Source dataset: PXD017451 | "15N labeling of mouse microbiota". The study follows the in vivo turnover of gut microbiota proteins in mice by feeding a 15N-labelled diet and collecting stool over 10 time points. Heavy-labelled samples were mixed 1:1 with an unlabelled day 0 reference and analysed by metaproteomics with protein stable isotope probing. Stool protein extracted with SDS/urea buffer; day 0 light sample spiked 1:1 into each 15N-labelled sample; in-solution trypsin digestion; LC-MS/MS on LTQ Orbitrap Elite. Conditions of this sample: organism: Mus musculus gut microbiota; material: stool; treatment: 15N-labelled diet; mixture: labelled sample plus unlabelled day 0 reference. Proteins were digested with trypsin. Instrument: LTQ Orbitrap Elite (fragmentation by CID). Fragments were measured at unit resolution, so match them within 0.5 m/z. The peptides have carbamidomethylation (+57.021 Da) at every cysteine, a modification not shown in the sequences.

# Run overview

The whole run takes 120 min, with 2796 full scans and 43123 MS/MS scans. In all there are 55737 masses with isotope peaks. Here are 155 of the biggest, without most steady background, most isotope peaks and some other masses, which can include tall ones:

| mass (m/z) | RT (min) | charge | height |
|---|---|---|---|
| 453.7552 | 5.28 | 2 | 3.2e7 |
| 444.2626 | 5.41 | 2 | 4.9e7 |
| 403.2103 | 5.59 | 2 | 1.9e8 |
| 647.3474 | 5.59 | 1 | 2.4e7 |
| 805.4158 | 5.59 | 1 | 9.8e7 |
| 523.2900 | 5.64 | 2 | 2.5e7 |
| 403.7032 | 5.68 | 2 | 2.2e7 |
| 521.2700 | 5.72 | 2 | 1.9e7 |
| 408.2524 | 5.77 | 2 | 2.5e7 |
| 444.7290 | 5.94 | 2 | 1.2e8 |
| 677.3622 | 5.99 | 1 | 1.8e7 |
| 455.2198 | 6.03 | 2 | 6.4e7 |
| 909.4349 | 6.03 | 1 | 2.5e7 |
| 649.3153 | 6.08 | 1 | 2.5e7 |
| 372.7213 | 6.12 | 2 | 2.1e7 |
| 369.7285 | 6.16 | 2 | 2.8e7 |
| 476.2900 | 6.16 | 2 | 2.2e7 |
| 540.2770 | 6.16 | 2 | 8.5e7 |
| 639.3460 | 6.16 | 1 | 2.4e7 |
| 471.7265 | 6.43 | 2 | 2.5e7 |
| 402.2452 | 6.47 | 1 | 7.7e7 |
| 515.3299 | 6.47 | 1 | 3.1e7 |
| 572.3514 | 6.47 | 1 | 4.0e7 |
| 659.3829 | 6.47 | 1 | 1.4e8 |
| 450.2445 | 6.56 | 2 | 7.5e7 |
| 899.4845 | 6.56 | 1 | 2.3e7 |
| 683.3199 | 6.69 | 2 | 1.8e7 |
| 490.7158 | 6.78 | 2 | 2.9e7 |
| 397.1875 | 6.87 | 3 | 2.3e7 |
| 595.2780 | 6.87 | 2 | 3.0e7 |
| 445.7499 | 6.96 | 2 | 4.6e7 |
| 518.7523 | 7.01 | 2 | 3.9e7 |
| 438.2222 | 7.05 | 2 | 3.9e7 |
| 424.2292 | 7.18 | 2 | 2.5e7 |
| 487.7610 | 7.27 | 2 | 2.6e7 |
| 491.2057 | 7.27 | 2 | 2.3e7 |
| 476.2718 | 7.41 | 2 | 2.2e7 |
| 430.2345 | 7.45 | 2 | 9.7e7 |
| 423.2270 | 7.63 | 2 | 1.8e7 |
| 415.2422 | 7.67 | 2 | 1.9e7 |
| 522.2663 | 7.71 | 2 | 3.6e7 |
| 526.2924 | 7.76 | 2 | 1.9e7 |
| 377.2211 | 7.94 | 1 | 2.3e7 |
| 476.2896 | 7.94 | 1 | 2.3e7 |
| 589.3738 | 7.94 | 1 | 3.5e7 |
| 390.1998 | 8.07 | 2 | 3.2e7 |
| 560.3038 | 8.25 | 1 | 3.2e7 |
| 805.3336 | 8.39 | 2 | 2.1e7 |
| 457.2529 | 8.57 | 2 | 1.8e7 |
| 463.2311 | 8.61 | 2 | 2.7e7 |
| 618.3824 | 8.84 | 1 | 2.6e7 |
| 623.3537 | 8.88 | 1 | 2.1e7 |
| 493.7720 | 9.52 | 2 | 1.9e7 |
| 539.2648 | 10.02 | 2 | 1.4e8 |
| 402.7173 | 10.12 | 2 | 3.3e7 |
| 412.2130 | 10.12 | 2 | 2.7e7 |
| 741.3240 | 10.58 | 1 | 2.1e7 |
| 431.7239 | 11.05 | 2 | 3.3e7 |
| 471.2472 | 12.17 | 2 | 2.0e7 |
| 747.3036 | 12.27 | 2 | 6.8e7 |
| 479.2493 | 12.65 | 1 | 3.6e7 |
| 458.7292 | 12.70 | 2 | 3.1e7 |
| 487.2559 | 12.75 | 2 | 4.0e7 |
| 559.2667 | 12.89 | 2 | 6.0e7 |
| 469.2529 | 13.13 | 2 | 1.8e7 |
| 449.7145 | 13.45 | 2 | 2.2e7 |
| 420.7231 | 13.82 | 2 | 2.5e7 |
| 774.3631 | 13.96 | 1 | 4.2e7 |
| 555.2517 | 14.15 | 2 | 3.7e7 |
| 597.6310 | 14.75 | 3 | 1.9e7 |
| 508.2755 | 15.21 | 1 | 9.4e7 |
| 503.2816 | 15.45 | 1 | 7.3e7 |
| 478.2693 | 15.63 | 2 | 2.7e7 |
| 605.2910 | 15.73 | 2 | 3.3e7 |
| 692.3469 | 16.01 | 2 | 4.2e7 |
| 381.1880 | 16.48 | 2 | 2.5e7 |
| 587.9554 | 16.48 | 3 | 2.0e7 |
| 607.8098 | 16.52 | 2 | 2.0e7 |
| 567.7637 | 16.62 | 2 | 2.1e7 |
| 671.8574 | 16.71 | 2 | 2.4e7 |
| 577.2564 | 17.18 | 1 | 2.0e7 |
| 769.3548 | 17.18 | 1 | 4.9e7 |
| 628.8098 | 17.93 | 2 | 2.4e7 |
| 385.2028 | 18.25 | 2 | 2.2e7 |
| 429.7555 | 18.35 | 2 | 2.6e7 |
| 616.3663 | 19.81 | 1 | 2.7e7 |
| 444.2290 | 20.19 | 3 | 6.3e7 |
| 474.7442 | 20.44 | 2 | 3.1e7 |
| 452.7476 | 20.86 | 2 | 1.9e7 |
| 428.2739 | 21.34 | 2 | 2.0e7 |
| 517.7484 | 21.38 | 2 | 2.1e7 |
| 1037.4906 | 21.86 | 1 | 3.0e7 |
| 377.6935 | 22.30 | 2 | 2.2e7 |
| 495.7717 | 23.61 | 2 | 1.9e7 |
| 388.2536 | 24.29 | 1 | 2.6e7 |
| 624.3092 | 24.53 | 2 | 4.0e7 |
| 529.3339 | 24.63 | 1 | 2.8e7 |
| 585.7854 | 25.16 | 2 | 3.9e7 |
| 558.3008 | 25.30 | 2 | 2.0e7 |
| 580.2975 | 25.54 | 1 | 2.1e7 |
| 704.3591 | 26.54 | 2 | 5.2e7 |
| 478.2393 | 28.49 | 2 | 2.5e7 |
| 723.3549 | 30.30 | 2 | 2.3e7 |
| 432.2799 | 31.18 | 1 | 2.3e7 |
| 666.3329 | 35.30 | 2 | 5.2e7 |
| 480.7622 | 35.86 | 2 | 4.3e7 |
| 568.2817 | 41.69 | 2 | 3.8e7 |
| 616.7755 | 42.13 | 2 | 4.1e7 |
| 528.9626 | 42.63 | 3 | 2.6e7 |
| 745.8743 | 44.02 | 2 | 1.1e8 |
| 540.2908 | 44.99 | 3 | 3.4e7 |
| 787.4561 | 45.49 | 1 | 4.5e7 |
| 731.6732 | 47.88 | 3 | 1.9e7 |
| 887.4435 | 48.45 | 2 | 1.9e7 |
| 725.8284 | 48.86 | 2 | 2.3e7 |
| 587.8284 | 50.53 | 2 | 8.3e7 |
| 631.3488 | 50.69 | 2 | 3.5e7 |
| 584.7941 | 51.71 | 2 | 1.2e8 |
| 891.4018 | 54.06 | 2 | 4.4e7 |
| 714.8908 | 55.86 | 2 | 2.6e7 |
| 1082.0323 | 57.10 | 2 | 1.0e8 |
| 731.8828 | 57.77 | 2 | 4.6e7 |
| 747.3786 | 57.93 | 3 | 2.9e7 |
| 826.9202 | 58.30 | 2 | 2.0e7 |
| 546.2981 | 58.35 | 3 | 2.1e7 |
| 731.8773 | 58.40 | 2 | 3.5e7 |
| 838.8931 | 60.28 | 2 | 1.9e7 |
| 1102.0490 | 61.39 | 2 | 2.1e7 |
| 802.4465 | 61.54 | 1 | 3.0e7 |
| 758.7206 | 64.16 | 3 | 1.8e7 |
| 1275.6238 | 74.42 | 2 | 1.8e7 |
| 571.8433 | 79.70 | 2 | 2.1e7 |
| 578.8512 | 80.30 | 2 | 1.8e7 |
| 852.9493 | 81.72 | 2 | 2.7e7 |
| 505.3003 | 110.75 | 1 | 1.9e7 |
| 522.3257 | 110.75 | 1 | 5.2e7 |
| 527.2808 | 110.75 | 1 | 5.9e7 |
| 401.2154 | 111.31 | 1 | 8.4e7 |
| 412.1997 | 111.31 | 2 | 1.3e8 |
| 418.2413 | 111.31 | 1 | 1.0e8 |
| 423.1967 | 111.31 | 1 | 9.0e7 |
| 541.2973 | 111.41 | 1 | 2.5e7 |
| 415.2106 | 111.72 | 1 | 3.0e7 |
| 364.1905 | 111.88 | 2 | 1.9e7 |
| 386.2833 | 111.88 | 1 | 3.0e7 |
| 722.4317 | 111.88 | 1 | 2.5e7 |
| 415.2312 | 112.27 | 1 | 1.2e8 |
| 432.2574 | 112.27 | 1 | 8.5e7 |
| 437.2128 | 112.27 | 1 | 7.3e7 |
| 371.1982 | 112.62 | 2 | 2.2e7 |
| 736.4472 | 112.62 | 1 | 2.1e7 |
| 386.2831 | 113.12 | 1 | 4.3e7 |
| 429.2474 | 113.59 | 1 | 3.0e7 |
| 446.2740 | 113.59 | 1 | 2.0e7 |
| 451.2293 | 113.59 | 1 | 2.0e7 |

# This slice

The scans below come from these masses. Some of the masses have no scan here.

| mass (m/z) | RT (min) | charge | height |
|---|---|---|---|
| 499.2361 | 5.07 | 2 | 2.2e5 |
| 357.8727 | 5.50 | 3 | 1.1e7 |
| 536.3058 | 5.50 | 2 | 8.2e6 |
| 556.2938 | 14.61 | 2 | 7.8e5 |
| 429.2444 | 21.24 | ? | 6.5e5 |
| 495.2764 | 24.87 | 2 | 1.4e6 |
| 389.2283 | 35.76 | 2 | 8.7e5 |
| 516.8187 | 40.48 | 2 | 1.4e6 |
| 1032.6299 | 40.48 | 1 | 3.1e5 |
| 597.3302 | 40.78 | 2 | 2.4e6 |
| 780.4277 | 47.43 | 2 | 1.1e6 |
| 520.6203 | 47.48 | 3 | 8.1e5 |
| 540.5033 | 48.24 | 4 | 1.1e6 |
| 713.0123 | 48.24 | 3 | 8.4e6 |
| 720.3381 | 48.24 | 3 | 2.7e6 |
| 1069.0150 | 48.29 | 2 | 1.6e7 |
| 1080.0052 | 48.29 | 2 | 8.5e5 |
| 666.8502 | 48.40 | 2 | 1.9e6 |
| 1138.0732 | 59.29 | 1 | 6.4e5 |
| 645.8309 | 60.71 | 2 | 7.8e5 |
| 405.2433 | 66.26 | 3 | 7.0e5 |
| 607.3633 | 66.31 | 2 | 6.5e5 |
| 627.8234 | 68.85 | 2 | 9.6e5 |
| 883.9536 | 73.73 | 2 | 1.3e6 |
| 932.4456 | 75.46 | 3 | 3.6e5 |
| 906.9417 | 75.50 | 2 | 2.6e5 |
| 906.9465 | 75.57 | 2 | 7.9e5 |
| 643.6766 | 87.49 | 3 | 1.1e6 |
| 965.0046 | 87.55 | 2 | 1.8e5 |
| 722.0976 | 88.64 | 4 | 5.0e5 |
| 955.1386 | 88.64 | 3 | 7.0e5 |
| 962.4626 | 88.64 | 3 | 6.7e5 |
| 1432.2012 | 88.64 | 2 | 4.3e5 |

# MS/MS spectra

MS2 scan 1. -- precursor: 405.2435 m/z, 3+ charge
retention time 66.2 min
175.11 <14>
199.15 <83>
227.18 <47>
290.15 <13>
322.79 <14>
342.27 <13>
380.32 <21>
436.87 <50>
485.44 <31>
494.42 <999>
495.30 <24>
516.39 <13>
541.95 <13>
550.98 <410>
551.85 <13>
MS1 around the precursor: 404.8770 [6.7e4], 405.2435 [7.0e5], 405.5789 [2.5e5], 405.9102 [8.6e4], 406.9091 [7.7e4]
Peak assignments: 175.11 y1 +R; 290.15 y2 +D; 380.32 y6²⁺; 436.87 y7²⁺ +L; 494.42 y8²⁺ +D; 550.98 y9²⁺ +L; 227.18 b2 +IL; 485.44 y8-H2O²⁺; 199.15 a2
Best hit: ILDLDKLLDR, 99%

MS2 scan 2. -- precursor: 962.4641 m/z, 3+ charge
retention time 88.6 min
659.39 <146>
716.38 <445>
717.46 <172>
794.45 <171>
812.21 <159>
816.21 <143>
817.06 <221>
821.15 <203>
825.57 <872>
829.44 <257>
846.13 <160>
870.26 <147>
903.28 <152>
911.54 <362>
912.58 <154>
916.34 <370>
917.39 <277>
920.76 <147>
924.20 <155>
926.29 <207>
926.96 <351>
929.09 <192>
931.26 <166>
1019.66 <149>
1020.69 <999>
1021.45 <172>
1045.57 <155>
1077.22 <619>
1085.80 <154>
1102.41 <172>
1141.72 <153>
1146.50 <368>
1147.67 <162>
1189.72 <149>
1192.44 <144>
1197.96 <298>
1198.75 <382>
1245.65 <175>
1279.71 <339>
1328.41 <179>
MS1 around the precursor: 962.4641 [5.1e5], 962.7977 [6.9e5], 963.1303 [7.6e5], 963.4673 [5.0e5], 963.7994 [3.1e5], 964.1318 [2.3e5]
Peak assignments: 659.39 y7; 716.38 y8 +G; 829.44 y9 +L; 916.34 y10 +S; 1045.57 y11 +E; 1146.50 y12 +T; 1245.65 y13 +V; 911.54 y18²⁺; 1020.69 y20²⁺ +FA; 1077.22 y21²⁺ +I; 1197.96 y23²⁺ +NQ; 1279.71 y24²⁺ +Y; 821.15 b14²⁺; 870.26 b15²⁺ +V; 1085.80 b19²⁺; 717.46 y8 isotope; 917.39 y10 isotope; 1147.67 y12 isotope
Best hit: TPEYNQIFAGDPVWVTESLGGVGVDGR + a sodium ion in place of a proton (+21.982 Da) (site open), 40% or another sequence or form, 60%

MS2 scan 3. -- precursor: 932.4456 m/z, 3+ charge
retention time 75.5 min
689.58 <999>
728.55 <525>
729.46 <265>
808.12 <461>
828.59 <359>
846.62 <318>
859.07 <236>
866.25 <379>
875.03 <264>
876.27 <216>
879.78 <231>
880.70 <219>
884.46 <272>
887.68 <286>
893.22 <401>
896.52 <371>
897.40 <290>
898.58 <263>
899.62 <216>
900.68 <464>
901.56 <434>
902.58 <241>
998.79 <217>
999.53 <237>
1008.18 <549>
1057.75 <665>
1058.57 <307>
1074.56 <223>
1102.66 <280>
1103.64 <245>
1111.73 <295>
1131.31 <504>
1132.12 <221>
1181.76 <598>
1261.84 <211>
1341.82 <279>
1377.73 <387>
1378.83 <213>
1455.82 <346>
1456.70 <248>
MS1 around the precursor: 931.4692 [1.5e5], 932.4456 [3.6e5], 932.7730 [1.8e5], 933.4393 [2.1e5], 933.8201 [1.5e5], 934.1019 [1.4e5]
Peak assignments: 1377.73 y11; 689.58 y11²⁺; 828.59 y13²⁺ +YD; 893.22 y14²⁺ +E; 1008.18 y16²⁺ +ET; 1057.75 y17²⁺ +V; 1131.31 y18²⁺ +F; 1181.76 y19²⁺ +T; 1378.83 y11 isotope
Best hit: IN(deam)GFTFVETEYDPYTNEVKEIER isolated at M+1, 80% or INGFTFVETEYDPYTNEVKEIER isolated at M+2, 10%

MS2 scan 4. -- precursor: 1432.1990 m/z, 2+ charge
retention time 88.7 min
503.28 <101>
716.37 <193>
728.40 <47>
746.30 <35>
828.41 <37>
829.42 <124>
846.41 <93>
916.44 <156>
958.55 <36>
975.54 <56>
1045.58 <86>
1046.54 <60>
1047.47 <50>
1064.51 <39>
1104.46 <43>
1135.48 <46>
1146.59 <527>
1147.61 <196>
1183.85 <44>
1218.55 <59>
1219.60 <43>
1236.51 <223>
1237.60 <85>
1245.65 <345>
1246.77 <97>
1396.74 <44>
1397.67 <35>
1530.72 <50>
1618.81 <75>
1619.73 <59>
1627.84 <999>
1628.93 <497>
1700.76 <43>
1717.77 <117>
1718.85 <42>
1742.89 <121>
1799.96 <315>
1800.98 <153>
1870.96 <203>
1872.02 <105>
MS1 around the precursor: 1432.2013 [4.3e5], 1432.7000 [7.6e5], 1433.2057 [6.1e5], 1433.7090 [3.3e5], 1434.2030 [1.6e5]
Peak assignments: 503.28 y5; 716.37 y8 +GGV; 916.44 y10 +SL; 1045.58 y11 +E; 1146.59 y12 +T; 1245.65 y13 +V; 1530.72 y15 +VW; 1627.84 y16 +P; 1742.89 y17 +D; 1799.96 y18 +G; 1870.96 y19 +A; 846.41 b7; 1064.51 b9 +FA; 1236.51 b11 +GD; 1618.81 b14 +PVW; 1717.77 b15 +V; 828.41 b7-H2O; 975.54 b8-H2O; 1104.46 b10-NH3; 1218.55 b11-H2O; 1700.76 b15-NH3; 829.42 y9 or b7-NH3; 1147.61 y12 isotope; 1237.60 b11 isotope; 1246.77 y13 isotope; 1619.73 b14 isotope; 1628.93 y16 isotope; 1718.85 b15 isotope; 1800.98 y18 isotope; 1872.02 y19 isotope
Best hit: TPEYNQIFAGDPVWVTESLGGVGVDGR, 99%

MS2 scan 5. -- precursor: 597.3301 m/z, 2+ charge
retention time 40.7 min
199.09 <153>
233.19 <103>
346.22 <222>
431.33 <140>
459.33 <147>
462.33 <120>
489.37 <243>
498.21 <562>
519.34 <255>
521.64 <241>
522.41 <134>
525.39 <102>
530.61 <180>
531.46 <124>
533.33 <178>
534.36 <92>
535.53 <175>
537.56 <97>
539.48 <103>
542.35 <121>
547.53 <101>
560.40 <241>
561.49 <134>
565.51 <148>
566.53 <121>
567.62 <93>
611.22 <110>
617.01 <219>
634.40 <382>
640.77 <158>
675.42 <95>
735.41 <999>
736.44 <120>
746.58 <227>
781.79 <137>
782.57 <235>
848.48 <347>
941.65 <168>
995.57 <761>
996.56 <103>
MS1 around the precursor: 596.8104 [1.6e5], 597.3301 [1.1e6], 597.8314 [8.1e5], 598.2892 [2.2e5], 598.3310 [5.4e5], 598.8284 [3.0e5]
Peak assignments: 462.33 y4; 519.34 y5 +G; 634.40 y6 +D; 735.41 y7 +T; 848.48 y8 +I; 995.57 y9 +F; 498.21 y9²⁺; 199.09 b2 +VV; 346.22 b3 +F; 459.33 b4 +I; 560.40 b5 +T; 675.42 b6 +D; 542.35 b5-H2O; 431.33 a4; 736.44 y7 isotope; 996.56 y9 isotope
Best hit: VVFITDGSVTR, 99%

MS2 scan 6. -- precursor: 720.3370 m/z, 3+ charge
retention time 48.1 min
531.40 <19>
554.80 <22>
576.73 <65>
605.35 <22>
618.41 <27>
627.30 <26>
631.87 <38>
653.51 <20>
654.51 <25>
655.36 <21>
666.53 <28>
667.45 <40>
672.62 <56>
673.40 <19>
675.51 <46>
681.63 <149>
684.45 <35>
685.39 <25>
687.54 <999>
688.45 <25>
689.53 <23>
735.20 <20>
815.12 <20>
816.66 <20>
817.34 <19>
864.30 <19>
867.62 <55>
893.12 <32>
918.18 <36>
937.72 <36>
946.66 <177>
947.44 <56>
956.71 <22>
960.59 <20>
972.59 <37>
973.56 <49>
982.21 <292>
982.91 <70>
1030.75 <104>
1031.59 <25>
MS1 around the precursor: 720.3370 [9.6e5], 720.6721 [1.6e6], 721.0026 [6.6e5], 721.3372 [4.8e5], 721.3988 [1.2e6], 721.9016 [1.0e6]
Peak assignments: 554.80 y9²⁺; 867.62 y14²⁺; 946.66 y16²⁺ +GT; 982.21 y17²⁺ +A; 1030.75 y18²⁺ +P
Best hit: VPAGTTYYVVNPDNDENLR with a sodium ion in place of a proton (+21.982 Da) (unlocalised), 90%

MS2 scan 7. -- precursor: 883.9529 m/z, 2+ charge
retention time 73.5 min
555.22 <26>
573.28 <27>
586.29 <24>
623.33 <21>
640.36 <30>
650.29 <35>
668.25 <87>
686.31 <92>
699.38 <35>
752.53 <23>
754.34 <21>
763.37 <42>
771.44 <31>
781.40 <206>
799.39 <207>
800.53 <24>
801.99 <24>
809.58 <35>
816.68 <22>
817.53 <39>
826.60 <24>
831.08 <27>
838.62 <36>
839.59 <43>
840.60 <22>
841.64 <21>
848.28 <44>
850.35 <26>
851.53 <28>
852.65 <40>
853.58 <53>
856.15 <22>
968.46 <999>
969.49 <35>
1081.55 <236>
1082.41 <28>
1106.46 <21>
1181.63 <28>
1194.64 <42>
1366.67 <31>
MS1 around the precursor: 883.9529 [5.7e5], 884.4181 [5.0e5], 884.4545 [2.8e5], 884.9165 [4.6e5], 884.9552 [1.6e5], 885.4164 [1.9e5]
Peak assignments: 586.29 y4; 699.38 y5 +I; 968.46 y8 +PGD; 1081.55 y9 +I; 1194.64 y10 +I; 1366.67 y12 +GD; 573.28 b6; 686.31 b7 +I; 799.39 b8 +I; 1181.63 b12; 555.22 b6-H2O; 668.25 b7-H2O; 781.40 b8-H2O; 771.44 a8; 800.53 b8 isotope; 969.49 y8 isotope; 1082.41 y9 isotope
Best hit: GTLEGDIIPGDITFYR, 90%

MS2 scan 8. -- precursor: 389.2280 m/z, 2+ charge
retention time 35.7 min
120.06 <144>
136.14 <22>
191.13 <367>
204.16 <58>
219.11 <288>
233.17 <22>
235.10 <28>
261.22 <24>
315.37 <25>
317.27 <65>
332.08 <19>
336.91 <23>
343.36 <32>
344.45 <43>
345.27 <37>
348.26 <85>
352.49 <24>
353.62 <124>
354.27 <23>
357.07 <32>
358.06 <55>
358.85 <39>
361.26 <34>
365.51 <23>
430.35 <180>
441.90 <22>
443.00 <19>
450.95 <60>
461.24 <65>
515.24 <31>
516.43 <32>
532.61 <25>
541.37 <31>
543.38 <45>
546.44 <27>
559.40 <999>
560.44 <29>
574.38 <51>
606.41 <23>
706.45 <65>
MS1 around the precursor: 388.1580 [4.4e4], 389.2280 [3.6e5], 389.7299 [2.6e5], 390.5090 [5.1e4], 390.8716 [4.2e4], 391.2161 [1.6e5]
Peak assignments: 204.16 y2 +GK; 317.27 y3 +L; 430.35 y4 +L; 559.40 y5 +E; 706.45 y6 +F; 353.62 y6²⁺; 219.11 b2 +AF; 348.26 b3 +E; 461.24 b4 +L; 574.38 b5 +L; 541.37 y5-H2O; 191.13 a2; 120.06 imm F; 560.44 y5 isotope
Best hit: AFELLGK, 50% or AFELIGK, 50%

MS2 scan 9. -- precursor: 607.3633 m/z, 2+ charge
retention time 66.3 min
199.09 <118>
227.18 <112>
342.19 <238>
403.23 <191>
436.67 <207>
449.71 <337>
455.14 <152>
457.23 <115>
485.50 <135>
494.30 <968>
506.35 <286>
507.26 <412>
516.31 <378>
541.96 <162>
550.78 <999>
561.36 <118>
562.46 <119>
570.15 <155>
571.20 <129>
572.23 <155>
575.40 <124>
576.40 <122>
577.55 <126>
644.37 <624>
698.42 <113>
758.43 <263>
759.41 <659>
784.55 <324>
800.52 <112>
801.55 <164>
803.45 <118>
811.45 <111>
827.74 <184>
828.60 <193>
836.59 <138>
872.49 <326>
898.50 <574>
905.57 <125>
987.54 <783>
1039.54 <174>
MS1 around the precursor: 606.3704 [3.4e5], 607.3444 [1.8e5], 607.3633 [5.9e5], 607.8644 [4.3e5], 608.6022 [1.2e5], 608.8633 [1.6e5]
Same neutral mass as scan 1, in a different charge state and at about the same time. Shared peaks include that scan's b2, y7²⁺, y8²⁺ and y9²⁺.
Peak assignments: 403.23 y3 +LDR; 516.31 y4 +L; 644.37 y5 +K; 759.41 y6 +D; 872.49 y7 +L; 436.67 y7²⁺; 987.54 y8 +D; 494.30 y8²⁺; 550.78 y9²⁺ +L; 227.18 b2 +IL; 342.19 b3 +D; 455.14 b4 +L; 570.15 b5 +D; 698.42 b6 +K; 811.45 b7 +L; 1039.54 b9 +LD; 541.96 y9-H2O²⁺; 199.09 a2
Best hit: ILDLDKLLDR, 99%

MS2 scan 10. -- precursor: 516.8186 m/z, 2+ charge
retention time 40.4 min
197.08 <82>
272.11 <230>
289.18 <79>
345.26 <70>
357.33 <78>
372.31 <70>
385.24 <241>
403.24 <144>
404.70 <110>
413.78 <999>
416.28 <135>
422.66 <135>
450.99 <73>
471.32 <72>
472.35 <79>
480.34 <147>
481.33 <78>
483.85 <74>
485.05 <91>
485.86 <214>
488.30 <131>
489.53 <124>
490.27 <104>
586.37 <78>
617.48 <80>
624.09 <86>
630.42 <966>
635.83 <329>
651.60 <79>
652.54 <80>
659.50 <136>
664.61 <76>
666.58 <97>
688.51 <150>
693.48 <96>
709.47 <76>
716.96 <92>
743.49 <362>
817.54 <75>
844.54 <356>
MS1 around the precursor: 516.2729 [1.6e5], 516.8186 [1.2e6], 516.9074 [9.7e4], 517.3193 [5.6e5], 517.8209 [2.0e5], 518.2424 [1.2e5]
Peak assignments: 345.26 y3 +VVK; 416.28 y4 +A; 630.42 y6 +LT; 743.49 y7 +I; 372.31 y7²⁺; 844.54 y8 +T; 403.24 b4; 617.48 b6 +LT; 688.51 b7 +A; 413.78 y8-H2O²⁺; 272.11 b3-H2O; 385.24 b4-H2O; 488.30 a5
Best hit: STTILTAVVK, 99%

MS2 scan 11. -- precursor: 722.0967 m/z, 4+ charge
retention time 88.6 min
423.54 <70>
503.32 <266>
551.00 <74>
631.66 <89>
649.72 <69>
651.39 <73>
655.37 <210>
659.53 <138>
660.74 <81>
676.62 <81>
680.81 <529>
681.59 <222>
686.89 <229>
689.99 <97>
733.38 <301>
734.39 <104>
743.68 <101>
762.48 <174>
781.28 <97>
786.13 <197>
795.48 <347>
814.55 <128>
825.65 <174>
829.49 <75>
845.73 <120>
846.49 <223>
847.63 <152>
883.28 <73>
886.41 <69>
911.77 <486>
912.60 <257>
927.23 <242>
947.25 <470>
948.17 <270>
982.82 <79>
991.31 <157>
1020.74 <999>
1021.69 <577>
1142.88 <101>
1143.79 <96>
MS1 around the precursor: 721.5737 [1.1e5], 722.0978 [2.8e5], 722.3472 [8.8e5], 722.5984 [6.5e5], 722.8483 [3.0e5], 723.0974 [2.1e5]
Peak assignments: 503.32 y5; 659.53 y7 +GV; 825.65 y16²⁺; 883.28 y17²⁺ +D; 911.77 y18²⁺ +G; 947.25 y19²⁺ +A; 1020.74 y20²⁺ +F; 733.38 b6; 846.49 b7 +I; 1142.88 b21²⁺; 734.39 b6 isotope; 847.63 b7 isotope
Best hit: TPEYNQIFAGDPVWVTESLGGVGVDGR with a sodium ion in place of a proton (+21.982 Da) (unlocalised), 40% or another sequence or form, 60%

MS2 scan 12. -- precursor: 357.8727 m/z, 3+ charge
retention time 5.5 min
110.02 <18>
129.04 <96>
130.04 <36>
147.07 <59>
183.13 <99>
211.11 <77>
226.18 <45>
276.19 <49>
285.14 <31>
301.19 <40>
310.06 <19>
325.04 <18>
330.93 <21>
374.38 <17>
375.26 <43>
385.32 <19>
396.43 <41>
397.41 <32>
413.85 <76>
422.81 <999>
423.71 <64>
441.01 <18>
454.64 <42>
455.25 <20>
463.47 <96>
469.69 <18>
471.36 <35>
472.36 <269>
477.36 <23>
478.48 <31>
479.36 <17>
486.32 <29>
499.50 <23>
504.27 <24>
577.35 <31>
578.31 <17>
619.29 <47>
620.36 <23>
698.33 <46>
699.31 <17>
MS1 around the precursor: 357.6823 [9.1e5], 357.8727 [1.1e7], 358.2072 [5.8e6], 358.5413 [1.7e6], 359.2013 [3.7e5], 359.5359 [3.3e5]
Peak assignments: 147.07 y1 +K; 375.26 y3 +ID; 504.27 y4 +Q(deam); 619.29 y5 +D; 422.81 y7²⁺ +PK; 472.36 y8²⁺ +V; 129.04 y1-H2O; 211.11 b2-NH3; 463.47 b8²⁺ or y8-H2O²⁺; 620.36 y5 isotope
Best hit: KVPKDQ(deam)IDK, 98%

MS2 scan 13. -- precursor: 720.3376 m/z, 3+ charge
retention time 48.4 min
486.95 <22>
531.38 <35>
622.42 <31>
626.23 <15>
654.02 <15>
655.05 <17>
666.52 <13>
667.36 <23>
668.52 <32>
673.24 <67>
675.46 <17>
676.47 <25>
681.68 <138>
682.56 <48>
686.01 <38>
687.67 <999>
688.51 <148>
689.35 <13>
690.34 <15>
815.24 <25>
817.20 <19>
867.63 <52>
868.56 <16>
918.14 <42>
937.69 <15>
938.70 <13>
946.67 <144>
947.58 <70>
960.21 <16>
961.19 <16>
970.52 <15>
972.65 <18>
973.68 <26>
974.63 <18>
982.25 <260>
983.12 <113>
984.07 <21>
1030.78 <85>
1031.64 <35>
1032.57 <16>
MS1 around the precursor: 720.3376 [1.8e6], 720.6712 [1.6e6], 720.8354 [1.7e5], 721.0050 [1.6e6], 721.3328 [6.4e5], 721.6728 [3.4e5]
The same precursor as scan 6 and at about the same time. Recurring here: that scan's y14²⁺, y16²⁺, y17²⁺ and y18²⁺.
Peak assignments: 531.38 y4; 867.63 y14²⁺; 918.14 y15²⁺ +T; 946.67 y16²⁺ +G; 982.25 y17²⁺ +A; 1030.78 y18²⁺ +P
Best hit: VPAGTTYYVVNPDNDENLR plus a sodium ion in place of a proton (+21.982 Da), site not determined, 90%

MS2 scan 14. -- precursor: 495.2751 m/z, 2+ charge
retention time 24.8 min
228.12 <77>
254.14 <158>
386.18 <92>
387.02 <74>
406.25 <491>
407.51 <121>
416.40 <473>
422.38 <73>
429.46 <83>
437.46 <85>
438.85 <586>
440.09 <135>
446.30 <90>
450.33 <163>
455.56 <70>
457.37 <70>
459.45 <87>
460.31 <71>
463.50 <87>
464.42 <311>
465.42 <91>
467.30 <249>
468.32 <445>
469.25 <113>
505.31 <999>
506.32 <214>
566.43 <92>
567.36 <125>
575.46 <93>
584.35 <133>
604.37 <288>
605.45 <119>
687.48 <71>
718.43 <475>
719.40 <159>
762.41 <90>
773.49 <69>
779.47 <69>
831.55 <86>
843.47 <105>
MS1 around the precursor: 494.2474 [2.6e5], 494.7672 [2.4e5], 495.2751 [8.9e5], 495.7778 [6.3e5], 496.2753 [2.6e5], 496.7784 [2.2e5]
Peak assignments: 406.25 y3 +CVK; 505.31 y4 +V; 604.37 y5 +V; 718.43 y6 +N; 831.55 y7 +L; 416.40 y7²⁺; 386.18 b4; 584.35 b6 +VV; 843.47 b8 +CV; 228.12 y2-H2O; 254.14 b3-H2O; 467.30 b5-H2O; 468.32 b5-NH3; 566.43 b6-H2O; 567.36 b6-NH3; 457.37 a5; 469.25 b5-NH3 isotope; 506.32 y4 isotope; 605.45 y5 isotope; 719.40 y6 isotope
Best hit: GTLNVVCVK, 99%

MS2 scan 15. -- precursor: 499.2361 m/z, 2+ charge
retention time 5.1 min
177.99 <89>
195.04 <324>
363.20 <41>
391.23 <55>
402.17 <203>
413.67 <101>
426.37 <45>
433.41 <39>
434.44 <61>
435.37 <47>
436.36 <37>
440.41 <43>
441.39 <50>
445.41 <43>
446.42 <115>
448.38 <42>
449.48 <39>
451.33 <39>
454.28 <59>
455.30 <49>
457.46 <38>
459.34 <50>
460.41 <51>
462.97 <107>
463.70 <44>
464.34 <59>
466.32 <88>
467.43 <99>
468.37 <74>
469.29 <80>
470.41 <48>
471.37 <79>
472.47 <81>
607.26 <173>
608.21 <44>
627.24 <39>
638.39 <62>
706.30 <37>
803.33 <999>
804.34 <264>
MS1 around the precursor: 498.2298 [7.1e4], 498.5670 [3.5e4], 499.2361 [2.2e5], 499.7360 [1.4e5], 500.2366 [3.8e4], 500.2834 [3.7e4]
Peak assignments: 607.26 y6; 706.30 y7 +V; 803.33 y8 +P; 402.17 y8²⁺; 195.04 b2 +GH; 391.23 b4 +PV; 448.38 b5 +G; 177.99 b2-NH3; 363.20 a4; 608.21 y6 isotope; 804.34 y8 isotope
Best hit: GHPVGASGCR, 99%

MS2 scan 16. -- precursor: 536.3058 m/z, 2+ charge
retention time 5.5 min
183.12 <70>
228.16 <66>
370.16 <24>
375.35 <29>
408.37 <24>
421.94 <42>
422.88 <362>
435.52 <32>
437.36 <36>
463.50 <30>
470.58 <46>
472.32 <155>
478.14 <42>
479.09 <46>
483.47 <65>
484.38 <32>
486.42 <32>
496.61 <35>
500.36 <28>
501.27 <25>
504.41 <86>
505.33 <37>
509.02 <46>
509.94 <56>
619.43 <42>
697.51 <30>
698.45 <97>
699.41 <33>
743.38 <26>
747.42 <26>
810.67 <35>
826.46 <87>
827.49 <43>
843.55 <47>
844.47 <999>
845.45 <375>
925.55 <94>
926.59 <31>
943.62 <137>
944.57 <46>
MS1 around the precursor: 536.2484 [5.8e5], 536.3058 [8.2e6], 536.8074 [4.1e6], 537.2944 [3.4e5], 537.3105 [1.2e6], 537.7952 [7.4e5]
Same neutral mass as scan 12, at another charge and at about the same time. Recurring here: scan 12's y3, y4, y5, y7²⁺ and y8²⁺.
Peak assignments: 375.35 y3 +IDK; 504.41 y4 +Q(deam); 619.43 y5 +D; 747.42 y6 +K; 844.47 y7 +P; 422.88 y7²⁺; 943.62 y8 +V; 472.32 y8²⁺; 228.16 b2 +KV; 697.51 b6; 810.67 b7 +I; 925.55 b8 +D; 486.42 y4-H2O; 826.46 y7-H2O; 435.52 b4-H2O; 505.33 y4 isotope; 845.45 y7 isotope; 944.57 y8 isotope
Best hit: KVPKDQ(deam)IDK, 99%

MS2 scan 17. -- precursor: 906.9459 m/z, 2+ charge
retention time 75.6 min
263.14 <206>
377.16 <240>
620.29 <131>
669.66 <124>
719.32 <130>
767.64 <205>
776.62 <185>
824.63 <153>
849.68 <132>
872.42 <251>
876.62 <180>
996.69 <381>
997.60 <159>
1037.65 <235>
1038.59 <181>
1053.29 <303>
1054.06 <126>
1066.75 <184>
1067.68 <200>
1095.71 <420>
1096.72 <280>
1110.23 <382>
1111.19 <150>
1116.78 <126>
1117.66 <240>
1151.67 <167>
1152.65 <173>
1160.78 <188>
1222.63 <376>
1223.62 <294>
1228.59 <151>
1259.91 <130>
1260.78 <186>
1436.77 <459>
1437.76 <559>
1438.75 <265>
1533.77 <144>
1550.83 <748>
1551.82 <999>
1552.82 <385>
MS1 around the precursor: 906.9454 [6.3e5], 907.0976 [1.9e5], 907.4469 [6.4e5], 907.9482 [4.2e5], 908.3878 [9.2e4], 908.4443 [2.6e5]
Peak assignments: 263.14 y2 +PF; 377.16 y3 +N; 776.62 y7; 1037.65 b9; 1151.67 b10 +N; 1222.63 b11 +A; 669.66 b12²⁺ +D; 1436.77 b13 +V; 1550.83 b14 +N; 1533.77 b14-NH3; 824.63 b15²⁺ or y15-H2O²⁺; 1038.59 b9 isotope; 1223.62 b11 isotope
Best hit: FVLTFDKDANADVNPF, 90%

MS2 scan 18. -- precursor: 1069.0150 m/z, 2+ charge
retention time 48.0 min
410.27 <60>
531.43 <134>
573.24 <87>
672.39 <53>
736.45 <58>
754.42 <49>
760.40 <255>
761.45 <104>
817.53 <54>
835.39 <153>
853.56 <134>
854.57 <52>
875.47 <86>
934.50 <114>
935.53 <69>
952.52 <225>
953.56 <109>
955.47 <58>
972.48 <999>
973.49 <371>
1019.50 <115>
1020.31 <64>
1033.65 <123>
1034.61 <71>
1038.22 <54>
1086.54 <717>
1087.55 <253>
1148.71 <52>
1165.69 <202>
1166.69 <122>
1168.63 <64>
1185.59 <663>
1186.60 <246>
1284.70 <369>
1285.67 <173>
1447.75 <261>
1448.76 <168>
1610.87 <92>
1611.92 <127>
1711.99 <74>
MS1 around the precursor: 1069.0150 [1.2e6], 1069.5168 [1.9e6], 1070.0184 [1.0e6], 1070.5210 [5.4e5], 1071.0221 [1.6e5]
Peak assignments: 531.43 y4; 760.40 y6 +ND; 875.47 y7 +D; 972.48 y8 +P; 1086.54 y9 +N; 1185.59 y10 +V; 1284.70 y11 +V; 1447.75 y12 +Y; 1610.87 y13 +Y; 1711.99 y14 +T; 1019.50 y18²⁺; 853.56 b8; 952.52 b9 +V; 1165.69 b11 +VN; 955.47 y8-NH3; 1168.63 y10-NH3; 672.39 b7-H2O; 835.39 b8-H2O; 934.50 b9-H2O; 1033.65 b10-H2O; 1148.71 b11-NH3; 761.45 y6 isotope; 854.57 b8 isotope; 953.56 b9 isotope; 973.49 y8 isotope; 1087.55 y9 isotope; 1166.69 b11 isotope; 1186.60 y10 isotope; 1285.67 y11 isotope; 1448.76 y12 isotope
Best hit: VPAGTTYYVVNPDNDENLR, 99%

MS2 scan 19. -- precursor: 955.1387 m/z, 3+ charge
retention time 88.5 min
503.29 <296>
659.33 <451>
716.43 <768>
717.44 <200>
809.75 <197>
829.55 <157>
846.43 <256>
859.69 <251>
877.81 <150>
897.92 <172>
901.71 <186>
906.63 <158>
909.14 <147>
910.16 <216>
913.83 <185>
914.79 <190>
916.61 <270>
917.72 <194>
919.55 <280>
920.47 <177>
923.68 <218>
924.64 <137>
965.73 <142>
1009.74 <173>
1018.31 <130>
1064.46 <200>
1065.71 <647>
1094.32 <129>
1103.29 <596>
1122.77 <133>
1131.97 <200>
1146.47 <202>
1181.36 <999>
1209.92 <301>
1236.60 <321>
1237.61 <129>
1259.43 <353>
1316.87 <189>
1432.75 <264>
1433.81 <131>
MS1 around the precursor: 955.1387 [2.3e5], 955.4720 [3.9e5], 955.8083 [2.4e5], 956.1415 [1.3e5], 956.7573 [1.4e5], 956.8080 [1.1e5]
Same neutral mass as scan 4, in a different charge state and at about the same time. Shared peaks include that scan's b7, b9, b11, y5, y8, y10 and y12.
Peak assignments: 503.29 y5; 659.33 y7 +GV; 716.43 y8 +G; 829.55 y9 +L; 916.61 y10 +S; 1146.47 y12 +TE; 1009.74 y20²⁺; 846.43 b7; 1064.46 b9 +FA; 1236.60 b11 +GD; 1432.75 b13 +PV; 859.69 b15²⁺ +WV; 910.16 b16²⁺ +T; 1018.31 b18²⁺ +ES; 1103.29 b20²⁺ +LG; 1131.97 b21²⁺ +G; 1181.36 b22²⁺ +V; 1209.92 b23²⁺ +G; 1259.43 b24²⁺ +V; 1316.87 b25²⁺ +D; 965.73 b17-H2O²⁺; 1065.71 b19-H2O²⁺; 1122.77 b21-H2O²⁺; 717.44 y8 isotope; 917.72 y10 isotope; 1237.61 b11 isotope; 1433.81 b13 isotope
Best hit: TPEYNQIFAGDPVWVTESLGGVGVDGR, 90%

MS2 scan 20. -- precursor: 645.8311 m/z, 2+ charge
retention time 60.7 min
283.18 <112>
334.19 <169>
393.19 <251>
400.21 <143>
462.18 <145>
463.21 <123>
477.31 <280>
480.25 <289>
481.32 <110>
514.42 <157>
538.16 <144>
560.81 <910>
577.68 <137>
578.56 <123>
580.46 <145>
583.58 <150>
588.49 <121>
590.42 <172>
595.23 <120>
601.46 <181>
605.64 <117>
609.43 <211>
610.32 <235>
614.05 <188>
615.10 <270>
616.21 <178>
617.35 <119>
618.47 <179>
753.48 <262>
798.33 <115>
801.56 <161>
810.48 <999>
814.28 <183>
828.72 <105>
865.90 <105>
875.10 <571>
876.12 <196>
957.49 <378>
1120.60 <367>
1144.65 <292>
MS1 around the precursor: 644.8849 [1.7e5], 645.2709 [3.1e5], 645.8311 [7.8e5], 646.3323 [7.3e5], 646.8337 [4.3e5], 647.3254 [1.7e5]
Peak assignments: 477.31 y4; 590.42 y5 +L; 753.48 y6 +Y; 810.48 y7 +G; 957.49 y8 +F; 1120.60 y9 +Y; 560.81 y9²⁺; 610.32 y10²⁺ +V; 334.19 b3 +AVY; 481.32 b4 +F; 1144.65 b10
Best hit: AVYFGYLCAVK, 99%

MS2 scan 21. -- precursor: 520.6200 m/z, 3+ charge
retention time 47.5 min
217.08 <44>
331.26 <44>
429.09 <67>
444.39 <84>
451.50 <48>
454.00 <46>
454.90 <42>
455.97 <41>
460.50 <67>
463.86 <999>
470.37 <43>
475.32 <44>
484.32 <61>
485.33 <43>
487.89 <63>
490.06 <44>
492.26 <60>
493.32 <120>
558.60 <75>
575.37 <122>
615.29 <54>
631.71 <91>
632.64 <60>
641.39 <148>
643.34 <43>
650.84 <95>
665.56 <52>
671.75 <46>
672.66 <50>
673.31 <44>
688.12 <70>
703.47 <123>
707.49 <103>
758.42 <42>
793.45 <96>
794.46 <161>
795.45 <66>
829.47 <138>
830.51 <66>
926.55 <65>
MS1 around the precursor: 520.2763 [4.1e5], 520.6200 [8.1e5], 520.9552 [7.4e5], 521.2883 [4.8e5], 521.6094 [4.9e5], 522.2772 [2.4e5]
Peak assignments: 331.26 y3 +ALK; 444.39 y4 +L; 575.37 y5 +M; 703.47 y6 +Q; 460.50 y8²⁺ +SE; 641.39 b5; 493.32 b8²⁺ +SEQ; 615.29 b10²⁺ +ML; 650.84 b11²⁺ +A; 707.49 b12²⁺ +L
Best hit: LREELSEQMLALK, 99%

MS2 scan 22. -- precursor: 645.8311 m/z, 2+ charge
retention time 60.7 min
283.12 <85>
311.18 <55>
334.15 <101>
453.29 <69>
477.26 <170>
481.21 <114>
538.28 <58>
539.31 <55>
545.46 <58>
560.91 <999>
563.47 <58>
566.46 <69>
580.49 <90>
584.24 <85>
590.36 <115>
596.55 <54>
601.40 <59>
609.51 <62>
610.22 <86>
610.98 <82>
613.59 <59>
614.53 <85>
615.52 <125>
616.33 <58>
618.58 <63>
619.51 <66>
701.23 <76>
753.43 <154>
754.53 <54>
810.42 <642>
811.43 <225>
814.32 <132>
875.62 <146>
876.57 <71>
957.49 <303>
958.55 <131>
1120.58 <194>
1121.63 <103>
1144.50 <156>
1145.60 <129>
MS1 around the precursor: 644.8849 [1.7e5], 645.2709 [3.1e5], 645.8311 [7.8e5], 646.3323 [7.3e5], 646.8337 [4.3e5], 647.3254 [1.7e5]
Same precursor as scan 20 and at about the same time. The peaks in common include scan 20's y4, y5, y6, y7, y8, y9, y9²⁺ and y10²⁺.
Peak assignments: 477.26 y4; 590.36 y5 +L; 753.43 y6 +Y; 810.42 y7 +G; 957.49 y8 +F; 1120.58 y9 +Y; 560.91 y9²⁺; 610.22 y10²⁺ +V; 334.15 b3 +AVY; 481.21 b4 +F; 538.28 b5 +G; 701.23 b6 +Y; 814.32 b7 +L; 1144.50 b10 +CAV; 453.29 a4; 754.53 y6 isotope; 811.43 y7 isotope; 958.55 y8 isotope; 1121.63 y9 isotope; 1145.60 b10 isotope
Best hit: AVYFGYLCAVK, 99%

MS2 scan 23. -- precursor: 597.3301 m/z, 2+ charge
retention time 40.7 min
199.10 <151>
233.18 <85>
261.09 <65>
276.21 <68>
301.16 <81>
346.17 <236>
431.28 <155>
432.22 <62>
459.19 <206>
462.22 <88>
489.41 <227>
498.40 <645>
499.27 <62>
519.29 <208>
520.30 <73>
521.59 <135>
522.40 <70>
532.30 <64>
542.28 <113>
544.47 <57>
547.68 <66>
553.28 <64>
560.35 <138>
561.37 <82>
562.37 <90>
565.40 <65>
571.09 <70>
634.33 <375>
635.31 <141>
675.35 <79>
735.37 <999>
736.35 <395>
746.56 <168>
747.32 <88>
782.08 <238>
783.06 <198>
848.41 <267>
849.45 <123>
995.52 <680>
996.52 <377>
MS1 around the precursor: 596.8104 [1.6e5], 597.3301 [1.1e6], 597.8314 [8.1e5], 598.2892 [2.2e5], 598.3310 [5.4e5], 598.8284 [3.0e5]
The same precursor as scan 5 and at about the same time. The peaks in common include scan 5's b6, y4, y5, y6, y7, y8, y9 and y9²⁺.
Peak assignments: 276.21 y2 +TR; 462.22 y4 +SV; 519.29 y5 +G; 634.33 y6 +D; 735.37 y7 +T; 848.41 y8 +I; 995.52 y9 +F; 498.40 y9²⁺; 547.68 y10²⁺ +V; 199.10 b2 +VV; 346.17 b3 +F; 459.19 b4 +I; 560.35 b5 +T; 675.35 b6 +D; 489.41 y9-H2O²⁺; 542.28 b5-H2O; 431.28 a4; 532.30 a5; 520.30 y5 isotope; 635.31 y6 isotope; 736.35 y7 isotope; 849.45 y8 isotope; 996.52 y9 isotope
Best hit: VVFITDGSVTR, 99%

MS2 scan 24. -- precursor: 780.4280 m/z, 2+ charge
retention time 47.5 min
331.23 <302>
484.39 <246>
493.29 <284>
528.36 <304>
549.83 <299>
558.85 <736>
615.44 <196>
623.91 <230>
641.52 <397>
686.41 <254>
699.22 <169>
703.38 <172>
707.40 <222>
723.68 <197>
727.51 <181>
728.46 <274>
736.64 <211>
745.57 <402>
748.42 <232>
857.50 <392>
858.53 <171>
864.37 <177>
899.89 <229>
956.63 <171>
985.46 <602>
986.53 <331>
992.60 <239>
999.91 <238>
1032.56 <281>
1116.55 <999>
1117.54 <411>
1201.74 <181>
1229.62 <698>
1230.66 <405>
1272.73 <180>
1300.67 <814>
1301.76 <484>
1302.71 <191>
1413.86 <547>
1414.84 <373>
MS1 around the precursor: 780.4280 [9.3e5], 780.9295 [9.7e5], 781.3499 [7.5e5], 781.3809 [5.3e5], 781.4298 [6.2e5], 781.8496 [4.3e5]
Same neutral mass as scan 21, at another charge and at about the same time. Recurring here: scan 21's b5, b8²⁺, b10²⁺, b12²⁺, y3 and y6.
Peak assignments: 331.23 y3 +ALK; 703.38 y6 +QML; 1032.56 y9 +LSE; 528.36 b4; 641.52 b5 +L; 728.46 b6 +S; 857.50 b7 +E; 985.46 b8 +Q; 493.29 b8²⁺; 1116.55 b9 +M; 558.85 b9²⁺; 1229.62 b10 +L; 615.44 b10²⁺; 1300.67 b11 +A; 1413.86 b12 +L; 707.40 b12²⁺; 686.41 y6-NH3; 1272.73 a11 or y11-H2O; 858.53 b7 isotope; 986.53 b8 isotope; 1117.54 b9 isotope; 1230.66 b10 isotope; 1301.76 b11 isotope; 1414.84 b12 isotope
Best hit: LREELSEQMLALK, 99%

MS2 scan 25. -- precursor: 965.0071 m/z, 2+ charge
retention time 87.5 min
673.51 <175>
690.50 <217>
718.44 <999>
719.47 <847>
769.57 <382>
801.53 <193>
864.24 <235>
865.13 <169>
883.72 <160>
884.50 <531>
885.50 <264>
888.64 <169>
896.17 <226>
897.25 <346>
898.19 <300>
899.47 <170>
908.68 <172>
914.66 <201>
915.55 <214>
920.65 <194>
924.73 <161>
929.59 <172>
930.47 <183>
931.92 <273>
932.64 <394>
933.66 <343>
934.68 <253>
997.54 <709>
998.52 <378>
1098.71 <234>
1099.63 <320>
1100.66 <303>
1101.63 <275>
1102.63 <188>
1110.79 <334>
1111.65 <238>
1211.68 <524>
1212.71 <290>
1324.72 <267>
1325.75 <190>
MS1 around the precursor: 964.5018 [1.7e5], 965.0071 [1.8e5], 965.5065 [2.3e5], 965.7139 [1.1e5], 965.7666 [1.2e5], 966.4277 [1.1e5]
Peak assignments: 769.57 y6; 884.50 y7 +D; 997.54 y8 +L; 1110.79 y9 +L; 1211.68 y10 +T; 1324.72 y11 +L; 908.68 y15²⁺; 718.44 b6; 932.64 b8 +TL; 801.53 b7-H2O; 915.55 b8-NH3; 690.50 a6; 885.50 y7 isotope; 998.52 y8 isotope; 1111.65 y9 isotope; 1212.71 y10 isotope; 1325.75 y11 isotope
Best hit: LAQYELTLLDWVEAHK, 90%

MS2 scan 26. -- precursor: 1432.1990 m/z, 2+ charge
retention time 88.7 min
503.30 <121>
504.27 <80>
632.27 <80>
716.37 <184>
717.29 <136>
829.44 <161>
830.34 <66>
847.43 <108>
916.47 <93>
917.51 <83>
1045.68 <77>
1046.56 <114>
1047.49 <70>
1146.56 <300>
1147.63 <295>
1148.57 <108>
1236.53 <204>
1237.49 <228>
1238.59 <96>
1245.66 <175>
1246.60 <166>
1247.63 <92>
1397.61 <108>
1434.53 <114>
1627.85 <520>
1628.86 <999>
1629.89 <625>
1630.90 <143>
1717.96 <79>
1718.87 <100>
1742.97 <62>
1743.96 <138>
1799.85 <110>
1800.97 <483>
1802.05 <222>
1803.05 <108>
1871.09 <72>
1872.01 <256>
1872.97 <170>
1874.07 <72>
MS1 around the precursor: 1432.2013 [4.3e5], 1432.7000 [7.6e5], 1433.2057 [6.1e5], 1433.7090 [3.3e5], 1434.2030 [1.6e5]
Same precursor as scan 4 and at about the same time. Shared peaks include scan 4's y10, y11, y12, y13, y16, y17, y18 and y19.
Peak assignments: 503.30 y5; 716.37 y8 +GGV; 829.44 y9 +L; 916.47 y10 +S; 1045.68 y11 +E; 1146.56 y12 +T; 1245.66 y13 +V; 1627.85 y16 +PVW; 1742.97 y17 +D; 1799.85 y18 +G; 1871.09 y19 +A; 1236.53 b11; 1717.96 b15; 1046.56 b9-H2O; 1800.97 b16-H2O; 830.34 y9 isotope; 1246.60 y13 isotope; 1718.87 b15 isotope; 1802.05 b16-H2O isotope
Best hit: TPEYNQIFAGDPVWVTESLGGVGVDGR, 90%

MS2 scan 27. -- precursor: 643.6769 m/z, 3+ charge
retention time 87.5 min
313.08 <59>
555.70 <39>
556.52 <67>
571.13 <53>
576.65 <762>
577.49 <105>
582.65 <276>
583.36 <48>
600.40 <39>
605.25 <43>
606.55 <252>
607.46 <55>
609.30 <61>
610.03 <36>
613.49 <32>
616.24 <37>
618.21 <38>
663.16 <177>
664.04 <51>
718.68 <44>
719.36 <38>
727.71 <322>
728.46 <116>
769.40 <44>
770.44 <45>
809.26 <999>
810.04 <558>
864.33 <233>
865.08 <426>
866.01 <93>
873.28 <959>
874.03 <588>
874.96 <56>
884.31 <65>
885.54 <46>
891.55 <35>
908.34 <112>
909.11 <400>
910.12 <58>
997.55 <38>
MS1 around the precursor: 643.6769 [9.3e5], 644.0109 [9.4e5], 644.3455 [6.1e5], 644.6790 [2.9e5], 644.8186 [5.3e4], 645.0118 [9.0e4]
Same neutral mass as scan 25, in a different charge state and at about the same time. Shared peaks include scan 25's y6, y7, y8 and y15²⁺.
Peak assignments: 583.36 y5; 769.40 y6 +W; 884.31 y7 +D; 997.55 y8 +L; 606.55 y10²⁺ +TL; 663.16 y11²⁺ +L; 727.71 y12²⁺ +E; 809.26 y13²⁺ +Y; 873.28 y14²⁺ +Q; 582.65 y14³⁺; 908.34 y15²⁺ +A; 313.08 b3 +LAQ; 605.25 b5 +YE; 864.33 y14-H2O²⁺ or y14-NH3²⁺
Best hit: LAQYELTLLDWVEAHK, 99%

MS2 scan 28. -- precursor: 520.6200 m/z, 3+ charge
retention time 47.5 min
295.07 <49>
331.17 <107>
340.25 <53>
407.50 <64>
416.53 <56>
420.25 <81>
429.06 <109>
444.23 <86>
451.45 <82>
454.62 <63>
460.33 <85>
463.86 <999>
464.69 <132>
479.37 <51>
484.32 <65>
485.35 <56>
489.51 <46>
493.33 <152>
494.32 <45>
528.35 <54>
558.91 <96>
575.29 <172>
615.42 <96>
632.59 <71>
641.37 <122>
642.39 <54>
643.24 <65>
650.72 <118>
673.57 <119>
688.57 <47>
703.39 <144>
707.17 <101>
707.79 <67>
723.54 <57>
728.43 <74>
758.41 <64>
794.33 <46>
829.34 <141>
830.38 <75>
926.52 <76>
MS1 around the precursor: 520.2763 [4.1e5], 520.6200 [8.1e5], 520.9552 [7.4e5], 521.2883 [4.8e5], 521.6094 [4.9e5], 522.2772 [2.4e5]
Same precursor as scan 21 and at about the same time. Recurring here: scan 21's b10²⁺, b11²⁺, b12²⁺, y3, y4, y5, y6 and y8²⁺.
Peak assignments: 331.17 y3 +ALK; 444.23 y4 +L; 575.29 y5 +M; 703.39 y6 +Q; 460.33 y8²⁺ +SE; 528.35 b4; 641.37 b5 +L; 728.43 b6 +S; 429.06 b7²⁺ +E; 493.33 b8²⁺ +Q; 558.91 b9²⁺ +M; 615.42 b10²⁺ +L; 650.72 b11²⁺ +A; 707.17 b12²⁺ +L; 451.45 y8-H2O²⁺; 420.25 b7-H2O²⁺; 484.32 b8-H2O²⁺; 642.39 b5 isotope
Best hit: LREELSEQMLALK, 99%

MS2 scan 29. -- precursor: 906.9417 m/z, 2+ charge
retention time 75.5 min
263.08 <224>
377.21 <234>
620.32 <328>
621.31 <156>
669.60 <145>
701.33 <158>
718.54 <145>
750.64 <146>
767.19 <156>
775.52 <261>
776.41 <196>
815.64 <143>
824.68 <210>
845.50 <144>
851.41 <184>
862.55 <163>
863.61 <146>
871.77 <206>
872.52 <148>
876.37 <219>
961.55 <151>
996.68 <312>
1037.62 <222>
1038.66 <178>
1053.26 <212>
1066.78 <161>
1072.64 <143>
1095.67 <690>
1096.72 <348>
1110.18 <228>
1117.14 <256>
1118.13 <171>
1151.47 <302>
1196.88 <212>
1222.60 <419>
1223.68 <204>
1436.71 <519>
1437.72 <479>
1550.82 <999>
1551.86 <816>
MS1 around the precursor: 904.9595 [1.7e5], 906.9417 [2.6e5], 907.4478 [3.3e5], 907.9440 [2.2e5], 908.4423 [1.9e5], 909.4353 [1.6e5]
The same precursor as scan 17 and at about the same time. Recurring here: scan 17's b9, b10, b11, b12²⁺, b13, b14, y2 and y3.
Peak assignments: 263.08 y2 +PF; 377.21 y3 +N; 851.41 b7; 1037.62 b9 +DA; 1151.47 b10 +N; 1222.60 b11 +A; 669.60 b12²⁺ +D; 1436.71 b13 +V; 1550.82 b14 +N; 1072.64 y10-H2O; 824.68 b15²⁺ or y15-H2O²⁺; 1038.66 b9 isotope; 1223.68 b11 isotope; 1437.72 b13 isotope; 1551.86 b14 isotope
Best hit: FVLTFDKDANADVNPF, 99%

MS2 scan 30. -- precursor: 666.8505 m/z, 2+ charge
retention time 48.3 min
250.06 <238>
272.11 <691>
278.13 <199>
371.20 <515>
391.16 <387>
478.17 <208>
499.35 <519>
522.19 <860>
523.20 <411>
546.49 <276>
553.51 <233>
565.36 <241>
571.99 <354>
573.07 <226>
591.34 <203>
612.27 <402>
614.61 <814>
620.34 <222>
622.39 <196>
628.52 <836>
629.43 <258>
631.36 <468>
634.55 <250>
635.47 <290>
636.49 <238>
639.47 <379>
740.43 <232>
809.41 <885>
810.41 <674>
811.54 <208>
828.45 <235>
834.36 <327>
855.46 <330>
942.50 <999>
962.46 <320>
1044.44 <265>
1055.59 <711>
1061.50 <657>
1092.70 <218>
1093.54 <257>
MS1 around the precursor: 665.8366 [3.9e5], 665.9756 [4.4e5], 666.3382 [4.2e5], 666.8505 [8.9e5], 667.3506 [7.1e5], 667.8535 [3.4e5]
Peak assignments: 272.11 y2 +PR; 371.20 y3 +V; 499.35 y4 +Q; 612.27 y5 +I; 740.43 y6 +Q; 855.46 y7 +D; 942.50 y8 +S; 1055.59 y9 +L; 278.13 b2 +NY; 391.16 b3 +L; 478.17 b4 +S; 834.36 b7 +DQI; 962.46 b8 +Q; 1061.50 b9 +V; 1044.44 b9-NH3; 250.06 a2
Best hit: NYLSDQIQVPR, 99%

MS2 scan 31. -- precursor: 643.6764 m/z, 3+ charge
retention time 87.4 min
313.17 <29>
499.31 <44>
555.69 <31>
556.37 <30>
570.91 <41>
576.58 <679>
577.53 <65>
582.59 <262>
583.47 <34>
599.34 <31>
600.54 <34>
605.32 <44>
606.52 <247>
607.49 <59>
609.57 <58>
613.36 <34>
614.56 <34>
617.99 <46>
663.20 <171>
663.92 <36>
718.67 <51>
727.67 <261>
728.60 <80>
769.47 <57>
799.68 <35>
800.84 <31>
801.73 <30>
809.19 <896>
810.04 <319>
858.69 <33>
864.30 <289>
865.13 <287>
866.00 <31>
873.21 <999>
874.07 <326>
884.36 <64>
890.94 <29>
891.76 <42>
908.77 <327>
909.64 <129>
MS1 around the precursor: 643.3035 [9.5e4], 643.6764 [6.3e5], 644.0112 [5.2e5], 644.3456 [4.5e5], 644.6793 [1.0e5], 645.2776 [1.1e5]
Same precursor as scan 27 and at about the same time. The peaks in common include that scan's y7, y10²⁺, y11²⁺, y12²⁺, y13²⁺, y14²⁺, y14³⁺ and y15²⁺.
Peak assignments: 769.47 y6; 884.36 y7 +D; 499.31 y8²⁺ +L; 606.52 y10²⁺ +TL; 663.20 y11²⁺ +L; 727.67 y12²⁺ +E; 809.19 y13²⁺ +Y; 873.21 y14²⁺ +Q; 582.59 y14³⁺; 908.77 y15²⁺ +A; 313.17 b3 +LAQ; 605.32 b5 +YE; 864.30 y14-H2O²⁺ or y14-NH3²⁺
Best hit: LAQYELTLLDWVEAHK, 99%

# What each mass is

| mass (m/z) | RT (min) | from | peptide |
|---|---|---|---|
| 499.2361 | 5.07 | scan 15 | GHPVGASGCR |
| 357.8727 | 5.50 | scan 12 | KVPKDQ(deam)IDK |
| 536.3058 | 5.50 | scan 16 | KVPKDQ(deam)IDK |
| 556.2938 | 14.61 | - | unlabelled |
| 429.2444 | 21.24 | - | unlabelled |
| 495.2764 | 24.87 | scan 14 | GTLNVVCVK |
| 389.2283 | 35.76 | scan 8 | AFELLGK (I or L uncertain) |
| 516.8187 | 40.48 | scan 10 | STTILTAVVK |
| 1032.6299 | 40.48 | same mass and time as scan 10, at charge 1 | STTILTAVVK |
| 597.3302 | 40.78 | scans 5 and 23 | VVFITDGSVTR |
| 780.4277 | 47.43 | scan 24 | LREELSEQMLALK |
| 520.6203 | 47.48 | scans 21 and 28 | LREELSEQMLALK |
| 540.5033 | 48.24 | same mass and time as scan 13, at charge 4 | VPAGTTYYVVNPDNDENLR with a sodium ion in place of a proton (+21.982 Da) (unlocalised) |
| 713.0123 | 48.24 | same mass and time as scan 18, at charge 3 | VPAGTTYYVVNPDNDENLR |
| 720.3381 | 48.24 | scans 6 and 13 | VPAGTTYYVVNPDNDENLR and a sodium ion in place of a proton (+21.982 Da), position not fixed by the fragments |
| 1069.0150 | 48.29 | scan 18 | VPAGTTYYVVNPDNDENLR |
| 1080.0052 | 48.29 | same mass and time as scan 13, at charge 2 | VPAGTTYYVVNPDNDENLR, carrying a sodium ion in place of a proton (+21.982 Da) at an undetermined site |
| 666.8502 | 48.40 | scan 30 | NYLSDQIQVPR |
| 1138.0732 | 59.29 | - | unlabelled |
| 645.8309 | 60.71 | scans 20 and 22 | AVYFGYLCAVK |
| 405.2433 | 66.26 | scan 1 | ILDLDKLLDR |
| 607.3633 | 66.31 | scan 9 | ILDLDKLLDR |
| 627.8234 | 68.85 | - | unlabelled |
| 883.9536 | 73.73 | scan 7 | GTLEGDIIPGDITFYR |
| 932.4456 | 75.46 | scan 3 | IN(deam)GFTFVETEYDPYTNEVKEIER isolated at M+1 (uncertain) |
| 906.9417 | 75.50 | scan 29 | FVLTFDKDANADVNPF |
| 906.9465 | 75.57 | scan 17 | FVLTFDKDANADVNPF |
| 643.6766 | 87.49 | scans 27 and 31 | LAQYELTLLDWVEAHK |
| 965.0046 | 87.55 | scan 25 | LAQYELTLLDWVEAHK |
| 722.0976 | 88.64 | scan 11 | TPEYNQIFAGDPVWVTESLGGVGVDGR plus a sodium ion in place of a proton (+21.982 Da), site not determined (only a guess) |
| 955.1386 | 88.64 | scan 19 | TPEYNQIFAGDPVWVTESLGGVGVDGR |
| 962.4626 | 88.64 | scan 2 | TPEYNQIFAGDPVWVTESLGGVGVDGR with a sodium ion in place of a proton (+21.982 Da) (unlocalised) (only a guess) |
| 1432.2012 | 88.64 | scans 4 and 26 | TPEYNQIFAGDPVWVTESLGGVGVDGR |